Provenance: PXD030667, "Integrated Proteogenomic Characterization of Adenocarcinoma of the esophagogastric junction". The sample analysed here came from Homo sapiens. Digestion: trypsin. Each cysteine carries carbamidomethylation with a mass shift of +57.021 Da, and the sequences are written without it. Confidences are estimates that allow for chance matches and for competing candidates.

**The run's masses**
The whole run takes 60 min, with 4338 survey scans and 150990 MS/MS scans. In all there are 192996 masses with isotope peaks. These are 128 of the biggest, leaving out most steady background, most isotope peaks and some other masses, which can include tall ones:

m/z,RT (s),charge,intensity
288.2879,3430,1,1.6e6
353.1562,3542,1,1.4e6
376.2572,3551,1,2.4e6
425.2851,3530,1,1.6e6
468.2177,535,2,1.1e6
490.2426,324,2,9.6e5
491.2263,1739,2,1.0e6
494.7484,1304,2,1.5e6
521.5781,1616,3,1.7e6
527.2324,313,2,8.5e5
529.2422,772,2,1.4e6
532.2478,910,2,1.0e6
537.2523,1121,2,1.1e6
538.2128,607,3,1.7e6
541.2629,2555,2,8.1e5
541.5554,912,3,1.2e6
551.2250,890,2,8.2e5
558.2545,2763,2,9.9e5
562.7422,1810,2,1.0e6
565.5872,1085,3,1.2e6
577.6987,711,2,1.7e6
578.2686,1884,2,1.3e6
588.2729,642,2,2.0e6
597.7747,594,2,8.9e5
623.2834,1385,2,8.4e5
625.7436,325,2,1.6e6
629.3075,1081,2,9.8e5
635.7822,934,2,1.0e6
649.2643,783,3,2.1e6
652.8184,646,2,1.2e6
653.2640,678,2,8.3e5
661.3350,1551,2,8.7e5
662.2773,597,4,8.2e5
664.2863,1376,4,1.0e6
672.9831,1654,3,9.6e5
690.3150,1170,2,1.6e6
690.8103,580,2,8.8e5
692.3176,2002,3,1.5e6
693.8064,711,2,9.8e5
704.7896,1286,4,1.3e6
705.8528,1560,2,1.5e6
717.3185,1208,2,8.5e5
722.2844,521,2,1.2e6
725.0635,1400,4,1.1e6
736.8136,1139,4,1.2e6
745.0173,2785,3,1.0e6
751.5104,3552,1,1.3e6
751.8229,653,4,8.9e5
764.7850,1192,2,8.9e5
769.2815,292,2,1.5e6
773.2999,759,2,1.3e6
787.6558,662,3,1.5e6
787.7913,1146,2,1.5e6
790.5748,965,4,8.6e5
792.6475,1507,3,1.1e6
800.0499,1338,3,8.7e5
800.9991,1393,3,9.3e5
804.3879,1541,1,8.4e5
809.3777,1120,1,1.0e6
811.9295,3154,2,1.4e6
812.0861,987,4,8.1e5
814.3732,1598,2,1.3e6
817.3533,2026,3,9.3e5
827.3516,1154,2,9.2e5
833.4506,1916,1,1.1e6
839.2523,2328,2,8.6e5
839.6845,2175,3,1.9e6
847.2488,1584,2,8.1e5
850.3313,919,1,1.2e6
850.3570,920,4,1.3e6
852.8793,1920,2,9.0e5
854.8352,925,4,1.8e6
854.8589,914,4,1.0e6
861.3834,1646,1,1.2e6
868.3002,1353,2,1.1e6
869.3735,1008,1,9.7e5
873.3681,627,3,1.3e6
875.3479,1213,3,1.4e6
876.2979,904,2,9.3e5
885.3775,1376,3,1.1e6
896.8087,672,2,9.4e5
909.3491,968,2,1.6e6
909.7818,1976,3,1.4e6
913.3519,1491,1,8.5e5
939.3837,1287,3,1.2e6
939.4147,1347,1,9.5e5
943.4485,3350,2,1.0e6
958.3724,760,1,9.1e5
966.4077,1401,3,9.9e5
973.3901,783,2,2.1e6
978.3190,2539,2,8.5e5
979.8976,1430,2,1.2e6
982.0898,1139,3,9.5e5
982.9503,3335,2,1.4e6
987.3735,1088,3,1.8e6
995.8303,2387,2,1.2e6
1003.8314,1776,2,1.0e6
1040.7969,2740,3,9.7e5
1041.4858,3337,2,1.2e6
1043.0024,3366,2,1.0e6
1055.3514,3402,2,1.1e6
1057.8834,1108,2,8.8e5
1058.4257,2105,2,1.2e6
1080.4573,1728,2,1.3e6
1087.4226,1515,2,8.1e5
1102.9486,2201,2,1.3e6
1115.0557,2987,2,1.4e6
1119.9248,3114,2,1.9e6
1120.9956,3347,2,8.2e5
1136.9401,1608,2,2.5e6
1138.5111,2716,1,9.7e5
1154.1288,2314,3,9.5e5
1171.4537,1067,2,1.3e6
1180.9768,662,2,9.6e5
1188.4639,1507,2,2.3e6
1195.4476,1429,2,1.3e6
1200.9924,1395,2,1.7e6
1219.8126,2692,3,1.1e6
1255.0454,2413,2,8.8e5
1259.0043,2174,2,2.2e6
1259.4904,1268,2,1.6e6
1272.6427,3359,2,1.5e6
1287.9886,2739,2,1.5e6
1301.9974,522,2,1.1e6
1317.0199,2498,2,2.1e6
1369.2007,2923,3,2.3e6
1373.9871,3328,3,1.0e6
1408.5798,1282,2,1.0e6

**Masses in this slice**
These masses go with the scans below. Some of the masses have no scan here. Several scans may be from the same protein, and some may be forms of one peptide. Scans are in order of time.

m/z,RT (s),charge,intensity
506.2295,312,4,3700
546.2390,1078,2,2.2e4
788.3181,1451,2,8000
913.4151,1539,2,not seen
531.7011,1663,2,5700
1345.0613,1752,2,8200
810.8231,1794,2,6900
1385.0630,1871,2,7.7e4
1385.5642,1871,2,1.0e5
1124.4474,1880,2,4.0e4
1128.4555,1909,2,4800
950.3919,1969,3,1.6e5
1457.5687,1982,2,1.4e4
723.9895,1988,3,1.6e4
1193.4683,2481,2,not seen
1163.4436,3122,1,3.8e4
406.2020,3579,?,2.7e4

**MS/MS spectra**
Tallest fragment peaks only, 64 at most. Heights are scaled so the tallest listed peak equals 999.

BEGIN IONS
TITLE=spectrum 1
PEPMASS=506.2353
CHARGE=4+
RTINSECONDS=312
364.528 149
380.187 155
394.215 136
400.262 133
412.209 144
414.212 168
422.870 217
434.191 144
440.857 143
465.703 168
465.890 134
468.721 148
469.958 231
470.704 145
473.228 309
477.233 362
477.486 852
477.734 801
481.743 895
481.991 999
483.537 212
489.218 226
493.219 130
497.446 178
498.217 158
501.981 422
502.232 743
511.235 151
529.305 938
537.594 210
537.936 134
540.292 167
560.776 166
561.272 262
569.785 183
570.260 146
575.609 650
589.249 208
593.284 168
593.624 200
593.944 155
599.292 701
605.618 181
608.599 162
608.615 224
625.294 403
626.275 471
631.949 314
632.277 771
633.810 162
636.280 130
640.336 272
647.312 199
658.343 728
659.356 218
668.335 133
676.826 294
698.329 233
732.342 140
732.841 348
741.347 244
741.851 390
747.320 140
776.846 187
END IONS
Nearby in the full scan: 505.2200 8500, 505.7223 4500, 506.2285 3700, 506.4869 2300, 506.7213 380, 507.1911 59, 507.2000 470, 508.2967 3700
Explained peaks: y3 at 400.262, precursor-H3PO4++++ at 481.743, precursor-H3PO4++++ isotope at 481.991, precursor-NH3++++ at 501.981, precursor-NH3++++ isotope at 502.232, y4 at 529.305, y15+++ at 631.949, b11-H3PO4++ at 633.810, y5-H2O at 640.336, y5 at 658.343, y11-H3PO4++ at 676.826, b12-H3PO4++ at 698.329, y12-H3PO4++ at 741.347, y12-H3PO4++ isotope at 741.851, b12++ at 747.320
Best candidate: KADKES[Phospho]RPENEEERPK
Chance of being right: 0.90
Protein: Protein XRP2 (RP2, O75695)

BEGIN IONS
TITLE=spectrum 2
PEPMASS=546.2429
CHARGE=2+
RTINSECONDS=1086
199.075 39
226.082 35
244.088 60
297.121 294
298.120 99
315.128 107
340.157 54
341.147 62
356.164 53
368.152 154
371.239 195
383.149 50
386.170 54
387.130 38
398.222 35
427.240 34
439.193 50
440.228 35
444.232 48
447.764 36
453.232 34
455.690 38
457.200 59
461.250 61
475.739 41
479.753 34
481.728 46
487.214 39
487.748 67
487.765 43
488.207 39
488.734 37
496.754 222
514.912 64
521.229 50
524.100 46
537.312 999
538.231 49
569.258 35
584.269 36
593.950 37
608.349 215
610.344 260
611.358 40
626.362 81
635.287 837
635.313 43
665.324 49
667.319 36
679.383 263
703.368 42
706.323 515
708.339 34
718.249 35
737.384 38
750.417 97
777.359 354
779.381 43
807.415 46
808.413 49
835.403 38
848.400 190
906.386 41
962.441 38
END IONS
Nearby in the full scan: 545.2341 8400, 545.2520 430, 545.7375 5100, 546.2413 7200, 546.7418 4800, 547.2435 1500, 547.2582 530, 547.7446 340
Explained peaks: b2-H2O at 226.082, b2 at 244.088, b3-H2O at 297.121, b3 at 315.128, b4-H2O at 368.152, y3 at 371.239, b4 at 386.170, b5-H2O at 439.193, b5 at 457.200, y9++ at 481.728, y5-H3PO4 at 537.312, y4 at 538.231, y6-H3PO4 at 608.349, y5 at 635.287, y7-H3PO4 at 679.383, y6 at 706.323, y8-H3PO4 at 750.417, y7 at 777.359, y8 at 848.400, y9 at 962.441
Best candidate: ENAAAPS[Phospho]PVR
Chance of being right: 0.99
Protein: Paralemmin-1 (PALM, O75781)

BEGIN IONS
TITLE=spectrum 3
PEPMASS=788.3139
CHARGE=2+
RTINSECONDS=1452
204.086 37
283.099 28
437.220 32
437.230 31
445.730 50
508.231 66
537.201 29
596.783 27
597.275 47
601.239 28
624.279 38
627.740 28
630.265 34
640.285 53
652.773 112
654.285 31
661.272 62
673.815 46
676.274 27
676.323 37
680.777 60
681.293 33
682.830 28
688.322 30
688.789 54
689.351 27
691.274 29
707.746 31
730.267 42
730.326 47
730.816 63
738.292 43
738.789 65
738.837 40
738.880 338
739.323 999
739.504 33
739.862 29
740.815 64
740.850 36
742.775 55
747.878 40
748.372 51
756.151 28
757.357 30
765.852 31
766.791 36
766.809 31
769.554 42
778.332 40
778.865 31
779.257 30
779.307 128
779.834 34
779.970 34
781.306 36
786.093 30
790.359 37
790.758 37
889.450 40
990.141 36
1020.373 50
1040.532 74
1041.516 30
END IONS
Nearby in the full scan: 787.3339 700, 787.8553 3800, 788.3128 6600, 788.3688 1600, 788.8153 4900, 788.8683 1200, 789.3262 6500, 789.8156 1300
Explained peaks: nothing assigned
Best candidate: unidentified

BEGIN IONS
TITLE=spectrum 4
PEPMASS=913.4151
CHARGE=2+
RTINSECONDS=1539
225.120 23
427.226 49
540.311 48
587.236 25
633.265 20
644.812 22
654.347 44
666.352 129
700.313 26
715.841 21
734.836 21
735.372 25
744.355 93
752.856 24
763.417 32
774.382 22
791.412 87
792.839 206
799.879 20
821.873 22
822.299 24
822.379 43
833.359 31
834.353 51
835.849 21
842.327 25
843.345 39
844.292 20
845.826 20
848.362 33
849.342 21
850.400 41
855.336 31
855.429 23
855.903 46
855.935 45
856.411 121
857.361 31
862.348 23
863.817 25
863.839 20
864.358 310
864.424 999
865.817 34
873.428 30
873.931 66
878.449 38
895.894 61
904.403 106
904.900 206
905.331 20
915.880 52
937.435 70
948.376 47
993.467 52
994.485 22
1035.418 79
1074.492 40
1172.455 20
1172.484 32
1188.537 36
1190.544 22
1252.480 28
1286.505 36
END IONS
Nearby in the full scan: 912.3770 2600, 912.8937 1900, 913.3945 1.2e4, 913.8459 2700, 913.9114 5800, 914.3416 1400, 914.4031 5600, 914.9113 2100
Explained peaks: b2-NH3 at 225.120, b4 at 427.226, b5 at 540.311, b6 at 654.347, y5 at 666.352, y11++ at 700.313, y6-H3PO4 at 735.372, a7 at 763.417, b7-NH3 at 774.382, b7 at 791.412, y13++ at 792.839, y6 at 833.359, y14-NH3++ at 848.362, y7-H3PO4 at 850.400, precursor-H3PO4++ at 864.424, b8 at 878.449, precursor-H2O++ at 904.403, precursor-NH3++ at 904.900, y8-H3PO4 at 937.435, y7 at 948.376, b9 at 993.467, y8 at 1035.418, y9-H3PO4 at 1074.492, y9 at 1172.484, y10-H3PO4 at 1188.537, y10 at 1286.505
Best candidate: IQGQLNHSDS[Phospho]SQYIR
Chance of being right: 0.90
Other candidates: IQGQLNHSDSS[Phospho]QYIR (0.10)
Positional isomers that this scan does not fully resolve.
Protein: EVI5-like protein (EVI5L, Q96CN4)

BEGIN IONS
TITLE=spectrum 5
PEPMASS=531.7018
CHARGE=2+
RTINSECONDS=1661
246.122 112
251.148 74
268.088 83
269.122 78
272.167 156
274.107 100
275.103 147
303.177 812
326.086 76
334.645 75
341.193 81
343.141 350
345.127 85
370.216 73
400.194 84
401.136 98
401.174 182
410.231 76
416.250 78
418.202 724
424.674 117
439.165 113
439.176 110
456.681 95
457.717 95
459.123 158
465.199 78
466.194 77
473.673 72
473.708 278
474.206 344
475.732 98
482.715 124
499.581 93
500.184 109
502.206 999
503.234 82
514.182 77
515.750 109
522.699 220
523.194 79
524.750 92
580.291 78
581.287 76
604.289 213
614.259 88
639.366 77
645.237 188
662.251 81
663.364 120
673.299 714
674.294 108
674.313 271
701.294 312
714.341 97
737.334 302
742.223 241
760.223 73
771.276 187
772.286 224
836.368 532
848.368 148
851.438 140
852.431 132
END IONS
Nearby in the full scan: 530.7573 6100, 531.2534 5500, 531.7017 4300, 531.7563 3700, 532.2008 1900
Explained peaks: b2-NH3 at 275.103, y2 at 303.177, y3-H2O at 400.194, y3-NH3 at 401.174, y3 at 418.202, b3 at 459.123, precursor-H3PO4++ at 482.715, precursor-H2O++ at 522.699, precursor-NH3++ at 523.194, y4 at 604.289, b5-H3PO4 at 662.251, y5-H3PO4 at 673.299, b5-H2O at 742.223, b5 at 760.223, y5 at 771.276, y6-H3PO4 at 836.368
Best candidate: QYS[Phospho]WDQR
Chance of being right: 0.99
Protein: Protein XRP2 (RP2, O75695)

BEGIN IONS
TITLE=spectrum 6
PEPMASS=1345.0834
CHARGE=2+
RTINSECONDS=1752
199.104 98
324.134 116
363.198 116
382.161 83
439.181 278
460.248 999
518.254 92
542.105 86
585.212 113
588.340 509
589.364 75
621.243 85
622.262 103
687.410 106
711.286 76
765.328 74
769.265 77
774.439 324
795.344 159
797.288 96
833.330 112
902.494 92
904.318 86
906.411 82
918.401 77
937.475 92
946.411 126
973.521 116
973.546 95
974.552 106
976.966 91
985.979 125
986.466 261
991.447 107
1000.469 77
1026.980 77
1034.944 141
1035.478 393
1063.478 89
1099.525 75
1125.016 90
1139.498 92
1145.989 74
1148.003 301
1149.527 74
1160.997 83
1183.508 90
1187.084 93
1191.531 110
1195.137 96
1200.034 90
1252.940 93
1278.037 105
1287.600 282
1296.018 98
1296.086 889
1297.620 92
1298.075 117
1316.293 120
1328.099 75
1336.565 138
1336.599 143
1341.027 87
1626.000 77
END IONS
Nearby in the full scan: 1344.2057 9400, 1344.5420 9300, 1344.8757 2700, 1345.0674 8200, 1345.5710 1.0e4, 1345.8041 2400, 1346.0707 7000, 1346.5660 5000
Explained peaks: y3 at 363.198, internal PEPD at 439.181, y4 at 460.248, y5 at 588.340, b6 at 621.243, y6 at 687.410, y7 at 774.439, b8 at 833.330, y8 at 902.494, b9 at 946.411, y9 at 973.546, y9 isotope at 974.552, y19-H3PO4++ at 985.979, y19++ at 1034.944, y21-NH3++ at 1139.498, y21++ at 1148.003, y22++ at 1191.531, precursor-H3PO4++ at 1296.086, precursor-NH3++ at 1336.565
Best candidate: GYSSPEPDIQDSSGS[Phospho]EAQSVKPSTR
Chance of being right: 0.45
Other candidates: GYSSPEPDIQDS[Phospho]SGSEAQSVKPSTR (0.35); GYSSPEPDIQDSS[Phospho]GSEAQSVKPSTR (0.20)
Positional isomers that this scan does not fully resolve.
Protein: Oxysterol-binding protein-related protein 8 (OSBPL8, Q9BZF1)

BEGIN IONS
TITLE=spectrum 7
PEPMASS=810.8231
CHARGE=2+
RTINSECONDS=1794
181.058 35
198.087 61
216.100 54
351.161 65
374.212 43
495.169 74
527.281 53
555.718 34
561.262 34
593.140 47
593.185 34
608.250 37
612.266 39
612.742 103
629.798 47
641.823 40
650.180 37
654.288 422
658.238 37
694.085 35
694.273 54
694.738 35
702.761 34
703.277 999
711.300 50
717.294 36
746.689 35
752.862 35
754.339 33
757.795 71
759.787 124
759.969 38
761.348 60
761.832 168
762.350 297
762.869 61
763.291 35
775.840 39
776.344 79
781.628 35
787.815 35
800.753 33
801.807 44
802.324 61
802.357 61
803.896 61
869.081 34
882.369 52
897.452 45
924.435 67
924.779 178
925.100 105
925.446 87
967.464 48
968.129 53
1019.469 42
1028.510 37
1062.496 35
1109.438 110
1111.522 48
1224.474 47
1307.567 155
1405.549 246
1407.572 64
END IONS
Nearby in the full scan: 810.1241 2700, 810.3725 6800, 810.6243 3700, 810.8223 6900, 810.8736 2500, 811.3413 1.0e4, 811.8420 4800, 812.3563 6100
Explained peaks: b2-H2O at 198.087, b2 at 216.100, y4-H3PO4 at 495.169, y4 at 593.140, y5-H3PO4 at 608.250, b6-H2O at 612.266, y11-H3PO4++ at 654.288, y11-H2O++ at 694.273, y11++ at 703.277, precursor-H3PO4++ at 761.832, precursor-H2O++ at 801.807, precursor-NH3++ at 802.324, b9 at 1028.510, b10-H3PO4 at 1111.522, y11-H3PO4 at 1307.567, y11 at 1405.549
Best candidate: SQPSETERLT[Phospho]DDY
Chance of being right: 0.75
Other candidates: SQPSET[Phospho]ERLTDDY (0.10); SQPS[Phospho]ETERLTDDY (0.05)
Positional isomers that this scan does not fully resolve.
Protein: Integrin alpha-3 (ITGA3, P26006)

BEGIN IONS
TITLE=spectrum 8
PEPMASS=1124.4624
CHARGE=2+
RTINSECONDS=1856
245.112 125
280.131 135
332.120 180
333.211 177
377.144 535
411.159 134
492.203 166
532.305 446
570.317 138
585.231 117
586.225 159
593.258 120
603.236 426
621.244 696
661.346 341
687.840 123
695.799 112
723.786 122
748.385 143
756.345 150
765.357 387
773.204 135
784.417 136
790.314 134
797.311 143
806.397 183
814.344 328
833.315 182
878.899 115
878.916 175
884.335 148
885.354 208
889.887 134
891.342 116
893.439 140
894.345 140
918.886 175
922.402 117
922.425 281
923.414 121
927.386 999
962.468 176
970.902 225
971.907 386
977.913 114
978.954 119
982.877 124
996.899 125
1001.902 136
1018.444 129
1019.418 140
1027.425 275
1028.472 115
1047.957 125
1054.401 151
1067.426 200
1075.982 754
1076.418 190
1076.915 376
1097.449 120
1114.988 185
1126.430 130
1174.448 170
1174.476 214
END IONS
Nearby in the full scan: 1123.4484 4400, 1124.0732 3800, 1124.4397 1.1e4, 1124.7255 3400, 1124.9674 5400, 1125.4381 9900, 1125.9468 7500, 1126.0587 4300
Explained peaks: a3 at 280.131, y3 at 333.211, b4-H2O at 377.144, b5 at 492.203, y5 at 532.305, b6-H2O at 603.236, b6 at 621.244, y6 at 661.346, y7 at 748.385, y15-H3PO4++ at 765.357, y15++ at 814.344, b8 at 833.315, y17-NH3++ at 918.886, y17++ at 927.386, y18++ at 970.902, y11 at 1174.476
Best candidate: GYSSPEPDIQDS[Phospho]SGSEAQSVK
Chance of being right: 0.45
Other candidates: GYSSPEPDIQDSS[Phospho]GSEAQSVK (0.40); GYSSPEPDIQDSSGS[Phospho]EAQSVK (0.10)
Positional isomers that this scan does not fully resolve.
Protein: Oxysterol-binding protein-related protein 8 (OSBPL8, Q9BZF1)

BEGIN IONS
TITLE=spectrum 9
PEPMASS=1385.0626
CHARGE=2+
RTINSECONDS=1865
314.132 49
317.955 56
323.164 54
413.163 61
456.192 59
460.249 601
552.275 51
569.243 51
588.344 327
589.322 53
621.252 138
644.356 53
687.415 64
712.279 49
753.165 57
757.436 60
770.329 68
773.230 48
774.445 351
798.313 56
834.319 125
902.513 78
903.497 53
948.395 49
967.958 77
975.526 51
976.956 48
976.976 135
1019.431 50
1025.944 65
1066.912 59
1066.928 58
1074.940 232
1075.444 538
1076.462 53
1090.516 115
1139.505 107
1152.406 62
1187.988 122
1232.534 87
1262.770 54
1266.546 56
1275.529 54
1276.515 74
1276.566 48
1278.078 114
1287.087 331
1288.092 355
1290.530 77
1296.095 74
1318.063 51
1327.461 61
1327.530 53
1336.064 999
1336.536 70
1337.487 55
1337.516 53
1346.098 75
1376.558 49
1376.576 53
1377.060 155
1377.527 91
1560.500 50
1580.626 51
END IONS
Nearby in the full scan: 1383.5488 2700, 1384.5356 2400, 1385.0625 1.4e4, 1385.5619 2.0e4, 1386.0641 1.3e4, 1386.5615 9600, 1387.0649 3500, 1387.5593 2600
Explained peaks: internal SPE at 314.132, y4 at 460.249, y5 at 588.344, b6 at 621.252, y6 at 687.415, y7 at 774.445, y8 at 902.513, y19-H3PO4++ at 1025.944, y19++ at 1074.940, y19++ isotope at 1075.444, y21++ at 1187.988, precursor-H3PO4++ at 1336.064, precursor-NH3++ at 1376.558, precursor-NH3++ isotope at 1377.060, y14 at 1580.626
Best candidate: GYSSPEPDIQDS[Phospho]SGS[Phospho]EAQSVKPSTR
Chance of being right: 0.40
Other candidates: GYSSPEPDIQDSS[Phospho]GS[Phospho]EAQSVKPSTR (0.35); GYSSPEPDIQDS[Phospho]S[Phospho]GSEAQSVKPSTR (0.10)
Positional isomers that this scan does not fully resolve.
Protein: Oxysterol-binding protein-related protein 8 (OSBPL8, Q9BZF1)

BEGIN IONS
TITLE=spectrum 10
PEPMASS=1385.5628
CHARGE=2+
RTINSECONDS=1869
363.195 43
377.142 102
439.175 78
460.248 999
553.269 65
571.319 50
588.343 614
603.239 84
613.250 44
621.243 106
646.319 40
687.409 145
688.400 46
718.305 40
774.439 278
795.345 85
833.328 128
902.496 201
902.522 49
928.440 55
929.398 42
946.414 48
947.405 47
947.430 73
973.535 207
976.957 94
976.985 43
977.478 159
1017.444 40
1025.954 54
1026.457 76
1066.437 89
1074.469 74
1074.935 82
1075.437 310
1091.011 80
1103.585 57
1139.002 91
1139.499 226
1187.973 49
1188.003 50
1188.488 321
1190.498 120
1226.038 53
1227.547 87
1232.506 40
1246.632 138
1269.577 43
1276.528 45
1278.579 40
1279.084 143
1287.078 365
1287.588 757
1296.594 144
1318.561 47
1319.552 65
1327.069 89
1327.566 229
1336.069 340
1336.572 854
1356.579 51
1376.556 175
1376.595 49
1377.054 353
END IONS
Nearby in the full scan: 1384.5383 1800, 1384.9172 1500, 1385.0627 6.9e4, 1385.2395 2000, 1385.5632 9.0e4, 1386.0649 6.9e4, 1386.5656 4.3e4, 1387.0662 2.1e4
Explained peaks: y3 at 363.195, b4-H2O at 377.142, y4 at 460.248, y5-NH3 at 571.319, y5 at 588.343, b6-H2O at 603.239, b6 at 621.243, y6 at 687.409, b7 at 718.305, y7 at 774.439, b8 at 833.328, y8 at 902.496, b9 at 946.414, y9 at 973.535, y19-H3PO4++ at 1025.954, y19-H3PO4++ isotope at 1026.457, y19-NH3++ at 1066.437, b10 at 1074.469, y19++ at 1074.935, y19++ isotope at 1075.437, y21-H3PO4++ at 1139.002, y21-H3PO4++ isotope at 1139.499, y21++ at 1188.003, y23-H3PO4++ at 1226.038, y12 at 1246.632, precursor-H3PO4++ at 1336.069, precursor-H3PO4++ isotope at 1336.572, precursor-NH3++ at 1376.556, precursor-NH3++ isotope at 1377.054
Best candidate: GYSSPEPDIQDS[Phospho]S[Phospho]GSEAQSVKPSTR selected as M+1
Chance of being right: 0.75
Other candidates: GYSSPEPDIQDSS[Phospho]GS[Phospho]EAQSVKPSTR selected as M+1 (0.15); GYSSPEPDIQDS[Phospho]SGS[Phospho]EAQSVKPSTR selected as M+1 (0.10)
Positional isomers that this scan does not fully resolve.
Protein: Oxysterol-binding protein-related protein 8 (OSBPL8, Q9BZF1)

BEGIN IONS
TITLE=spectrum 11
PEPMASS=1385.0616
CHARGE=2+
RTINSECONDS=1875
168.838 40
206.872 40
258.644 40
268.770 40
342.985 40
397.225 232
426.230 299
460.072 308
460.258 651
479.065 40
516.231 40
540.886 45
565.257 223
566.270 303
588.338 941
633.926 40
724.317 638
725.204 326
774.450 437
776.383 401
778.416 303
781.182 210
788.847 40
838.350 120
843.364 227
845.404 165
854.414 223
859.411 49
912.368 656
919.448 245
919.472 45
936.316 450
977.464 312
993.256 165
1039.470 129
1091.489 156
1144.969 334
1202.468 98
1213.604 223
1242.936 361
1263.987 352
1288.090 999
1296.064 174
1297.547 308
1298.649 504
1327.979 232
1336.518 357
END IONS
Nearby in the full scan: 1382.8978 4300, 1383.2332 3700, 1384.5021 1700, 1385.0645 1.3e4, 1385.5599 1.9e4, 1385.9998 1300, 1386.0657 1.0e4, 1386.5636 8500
Explained peaks: y4 at 460.258, y5 at 588.338, y7 at 774.450, b6 at 781.182, b8 at 993.256
Best candidate: GYS[Phospho]S[Phospho]PEPDIQDSSGSEAQSVKPSTR
Chance of being right: 0.40
Other candidates: GY[Phospho]SS[Phospho]PEPDIQDSSGSEAQSVKPSTR (0.05)
Positional isomers that this scan does not fully resolve.
Protein: Oxysterol-binding protein-related protein 8 (OSBPL8, Q9BZF1), if the peptide is right

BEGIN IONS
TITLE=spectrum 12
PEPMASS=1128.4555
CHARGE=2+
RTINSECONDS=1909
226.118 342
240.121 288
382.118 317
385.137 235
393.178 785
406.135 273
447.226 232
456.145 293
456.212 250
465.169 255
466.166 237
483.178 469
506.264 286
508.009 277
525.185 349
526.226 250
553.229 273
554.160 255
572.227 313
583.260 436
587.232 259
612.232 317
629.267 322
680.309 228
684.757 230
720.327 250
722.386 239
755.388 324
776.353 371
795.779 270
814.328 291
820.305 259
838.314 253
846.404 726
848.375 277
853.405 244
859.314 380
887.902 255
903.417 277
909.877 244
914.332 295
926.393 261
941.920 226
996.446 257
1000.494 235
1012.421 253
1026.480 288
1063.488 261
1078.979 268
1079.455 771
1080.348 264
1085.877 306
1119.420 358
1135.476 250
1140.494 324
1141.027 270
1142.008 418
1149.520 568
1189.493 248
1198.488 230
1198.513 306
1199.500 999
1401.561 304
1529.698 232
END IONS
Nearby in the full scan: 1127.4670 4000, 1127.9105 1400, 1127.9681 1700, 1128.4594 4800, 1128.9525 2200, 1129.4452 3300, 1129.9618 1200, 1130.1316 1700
Explained peaks: internal AGP at 226.118, y3 at 393.178, b4-H2O at 483.178, y4 at 506.264, b5 at 572.227, b6-NH3 at 612.232, y14++ at 814.328, b8-NH3 at 838.314, y7 at 846.404, b9 at 926.393, precursor-H3PO4++ at 1079.455, y10 at 1149.520, y12 at 1401.561, y14-H3PO4 at 1529.698
Best candidate: EENQAGPEAT[Phospho]TSDPQDLDMK
Chance of being right: 0.45
Other candidates: EENQAGPEATTS[Phospho]DPQDLDMK (0.30); EENQAGPEATT[Phospho]SDPQDLDMK (0.15)
Positional isomers that this scan does not fully resolve.
Protein: Paralemmin-1 (PALM, O75781)

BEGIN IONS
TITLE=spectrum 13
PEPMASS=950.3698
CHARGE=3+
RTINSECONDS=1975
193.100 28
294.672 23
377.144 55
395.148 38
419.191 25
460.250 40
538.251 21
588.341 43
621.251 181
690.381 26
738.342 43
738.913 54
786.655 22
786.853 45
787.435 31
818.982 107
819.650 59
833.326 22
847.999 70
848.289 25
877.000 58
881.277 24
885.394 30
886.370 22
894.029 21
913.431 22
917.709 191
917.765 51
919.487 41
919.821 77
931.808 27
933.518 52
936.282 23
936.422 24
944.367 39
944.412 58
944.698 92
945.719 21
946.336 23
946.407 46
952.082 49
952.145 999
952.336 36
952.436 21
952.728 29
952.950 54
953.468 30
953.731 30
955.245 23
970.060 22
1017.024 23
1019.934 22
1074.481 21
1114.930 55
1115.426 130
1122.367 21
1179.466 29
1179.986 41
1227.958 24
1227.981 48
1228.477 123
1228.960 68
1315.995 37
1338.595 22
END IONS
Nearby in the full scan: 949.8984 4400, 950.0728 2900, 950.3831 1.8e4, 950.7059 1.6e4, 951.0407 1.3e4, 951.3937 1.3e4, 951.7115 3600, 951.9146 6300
Explained peaks: a2 at 193.100, y5++ at 294.672, b4-H2O at 377.144, y7-NH3++ at 419.191, y4 at 460.250, y5 at 588.341, b6 at 621.251, b8 at 833.326, y22+++ at 847.999, y23+++ at 877.000, precursor-H3PO4+++ at 917.709, precursor-H2O+++ at 944.367, precursor-NH3+++ at 944.698, b9 at 946.407, y16++ at 952.336, b10 at 1074.481, y19++ at 1114.930, y19++ isotope at 1115.426, y20++ at 1179.466, y21++ at 1227.981, y21++ isotope at 1228.477
Best candidate: GYSSPEPDIQDS[Phospho]SGS[Phospho]EAQS[Phospho]VKPSTR
Chance of being right: 0.30
Other candidates: GYSSPEPDIQDS[Phospho]S[Phospho]GSEAQS[Phospho]VKPSTR (0.20); GYSSPEPDIQDSS[Phospho]GS[Phospho]EAQS[Phospho]VKPSTR (0.20); GYSSPEPDIQDS[Phospho]S[Phospho]GS[Phospho]EAQSVKPSTR (0.10)
Positional isomers that this scan does not fully resolve.
Protein: Oxysterol-binding protein-related protein 8 (OSBPL8, Q9BZF1), if the peptide is right

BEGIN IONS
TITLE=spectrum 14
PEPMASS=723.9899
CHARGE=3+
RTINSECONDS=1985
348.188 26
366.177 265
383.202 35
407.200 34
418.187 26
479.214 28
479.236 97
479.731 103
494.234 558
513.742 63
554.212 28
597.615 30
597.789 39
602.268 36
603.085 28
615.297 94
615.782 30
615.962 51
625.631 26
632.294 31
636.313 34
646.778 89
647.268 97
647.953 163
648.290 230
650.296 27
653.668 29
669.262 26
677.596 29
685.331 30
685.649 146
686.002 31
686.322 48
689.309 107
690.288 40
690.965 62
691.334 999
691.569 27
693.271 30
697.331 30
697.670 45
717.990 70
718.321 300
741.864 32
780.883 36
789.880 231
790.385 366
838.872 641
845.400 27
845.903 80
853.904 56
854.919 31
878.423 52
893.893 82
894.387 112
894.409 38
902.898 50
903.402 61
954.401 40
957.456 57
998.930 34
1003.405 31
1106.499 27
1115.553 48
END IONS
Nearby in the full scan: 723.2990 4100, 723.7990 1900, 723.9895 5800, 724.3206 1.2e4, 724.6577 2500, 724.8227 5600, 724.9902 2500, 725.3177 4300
Explained peaks: b3 at 366.177, y8++ at 479.236, b9-NH3++ at 479.731, b4 at 494.234, y9-H3PO4++ at 513.742, y9-NH3++ at 554.212, y11-H3PO4++ at 597.789, y16+++ at 602.268, y5 at 636.313, y11++ at 646.778, b12-NH3++ at 647.268, y17+++ at 647.953, y17+++ isotope at 648.290, y18+++ at 685.649, y12++ at 690.288, precursor-H3PO4+++ at 691.334, precursor-H2O+++ at 717.990, precursor-NH3+++ at 718.321, y15-H3PO4++ at 789.880, y15-H3PO4++ isotope at 790.385, y15++ at 838.872, y16-H3PO4++ at 853.904, b8 at 878.423, y16-H2O++ at 893.893, y16-NH3++ at 894.387, y16++ at 902.898, y16++ isotope at 903.402, y8 at 957.456, b11-H3PO4 at 1115.553
Best candidate: DLHQPSLSPAS[Phospho]PHSQGFER
Chance of being right: 0.90
Protein: Oxysterol-binding protein-related protein 8 (OSBPL8, Q9BZF1)

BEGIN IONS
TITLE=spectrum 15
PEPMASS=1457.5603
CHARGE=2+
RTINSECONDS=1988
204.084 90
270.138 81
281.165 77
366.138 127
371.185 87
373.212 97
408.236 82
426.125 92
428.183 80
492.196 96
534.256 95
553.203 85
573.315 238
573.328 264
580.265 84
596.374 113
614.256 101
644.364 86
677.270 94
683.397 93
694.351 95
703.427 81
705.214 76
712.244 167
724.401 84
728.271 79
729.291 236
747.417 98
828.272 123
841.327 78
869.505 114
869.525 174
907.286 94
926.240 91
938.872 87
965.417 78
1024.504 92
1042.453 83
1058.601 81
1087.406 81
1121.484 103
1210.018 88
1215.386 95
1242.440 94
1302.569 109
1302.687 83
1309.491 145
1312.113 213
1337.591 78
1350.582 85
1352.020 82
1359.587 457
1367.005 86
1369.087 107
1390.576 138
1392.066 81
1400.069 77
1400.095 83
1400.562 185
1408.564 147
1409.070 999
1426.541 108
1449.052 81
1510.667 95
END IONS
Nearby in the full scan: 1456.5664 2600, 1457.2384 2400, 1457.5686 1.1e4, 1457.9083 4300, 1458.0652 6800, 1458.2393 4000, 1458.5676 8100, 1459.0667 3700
Explained peaks: y5 at 573.328, y6-H2O at 683.397, b6-H3PO4 at 712.244, y8 at 869.505, y13 at 1302.687, precursor-H3PO4++ at 1408.564, precursor-NH3++ at 1449.052
Best candidate: RFGDS[Phospho]S[Phospho]DS[Phospho]DNGFSSTGSTPAKPTVEK
Chance of being right: 0.25
Other candidates: RFGDS[Phospho]S[Phospho]DSDNGFS[Phospho]STGSTPAKPTVEK (0.10)
Positional isomers that this scan does not fully resolve.
Protein: m7GpppN-mRNA hydrolase (DCP2, Q8IU60), if the peptide is right

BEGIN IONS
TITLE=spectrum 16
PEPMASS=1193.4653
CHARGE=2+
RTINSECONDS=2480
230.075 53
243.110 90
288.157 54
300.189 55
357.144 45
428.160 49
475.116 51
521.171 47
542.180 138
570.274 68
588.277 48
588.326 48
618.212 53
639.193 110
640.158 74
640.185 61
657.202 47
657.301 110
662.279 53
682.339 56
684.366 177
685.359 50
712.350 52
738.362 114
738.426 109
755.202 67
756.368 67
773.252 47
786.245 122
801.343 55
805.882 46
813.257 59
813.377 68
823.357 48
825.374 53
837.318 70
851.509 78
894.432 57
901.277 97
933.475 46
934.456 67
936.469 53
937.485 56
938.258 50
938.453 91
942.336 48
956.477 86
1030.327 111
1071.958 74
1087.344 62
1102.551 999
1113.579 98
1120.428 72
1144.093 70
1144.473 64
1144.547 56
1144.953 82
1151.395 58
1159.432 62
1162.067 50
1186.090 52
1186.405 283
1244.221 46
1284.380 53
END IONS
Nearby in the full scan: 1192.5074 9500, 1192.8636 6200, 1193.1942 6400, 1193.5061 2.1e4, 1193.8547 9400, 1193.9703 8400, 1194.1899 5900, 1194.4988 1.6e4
Explained peaks: nothing assigned
Best candidate: unknown

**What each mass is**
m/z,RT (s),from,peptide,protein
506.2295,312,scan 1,KADKES[Phospho]RPENEEERPK,RP2
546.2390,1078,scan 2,ENAAAPS[Phospho]PVR,PALM
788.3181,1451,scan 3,not assigned,-
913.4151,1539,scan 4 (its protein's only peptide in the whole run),IQGQLNHSDS[Phospho]SQYIR (site uncertain),EVI5L (rests on one peptide)
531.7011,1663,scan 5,QYS[Phospho]WDQR,RP2
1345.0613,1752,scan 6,GYSSPEPDIQDSSGS[Phospho]EAQSVKPSTR (site uncertain),OSBPL8
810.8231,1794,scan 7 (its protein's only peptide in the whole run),SQPSETERLT[Phospho]DDY (site uncertain),ITGA3 (rests on one peptide)
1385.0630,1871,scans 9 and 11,GYS[Phospho]S[Phospho]PEPDIQDSSGSEAQSVKPSTR (only a guess),"OSBPL8, if the peptide is right"
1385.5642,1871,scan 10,GYSSPEPDIQDS[Phospho]S[Phospho]GSEAQSVKPSTR selected as M+1 (site uncertain),OSBPL8
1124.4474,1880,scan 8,GYSSPEPDIQDS[Phospho]SGSEAQSVK (site uncertain),OSBPL8
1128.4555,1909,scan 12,EENQAGPEAT[Phospho]TSDPQDLDMK (site uncertain),PALM
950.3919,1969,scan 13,GYSSPEPDIQDS[Phospho]SGS[Phospho]EAQS[Phospho]VKPSTR (only a guess),"OSBPL8, if the peptide is right"
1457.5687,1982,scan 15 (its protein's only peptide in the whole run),RFGDS[Phospho]S[Phospho]DS[Phospho]DNGFSSTGSTPAKPTVEK (only a guess),"DCP2, if the peptide is right (rests on one peptide)"
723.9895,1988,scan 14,DLHQPSLSPAS[Phospho]PHSQGFER,OSBPL8
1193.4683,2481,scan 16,not assigned,-
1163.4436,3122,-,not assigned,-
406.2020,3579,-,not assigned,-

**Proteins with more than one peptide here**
- Scans 1 and 5: 2 peptides of Protein XRP2 (RP2, O75695). These scans cover residues 10-32 of its 350 residues.
- Scans 2 and 12: 2 peptides of Paralemmin-1 (PALM, O75781). These scans cover residues 110-119 and 358-377 of its 387 residues.
- Scans 6, 8, 9, 10 and 14: 3 peptides of Oxysterol-binding protein-related protein 8 (OSBPL8, Q9BZF1). These scans cover residues 58-76 and 796-820 of its 889 residues. Scans 11 and 13 may belong here too.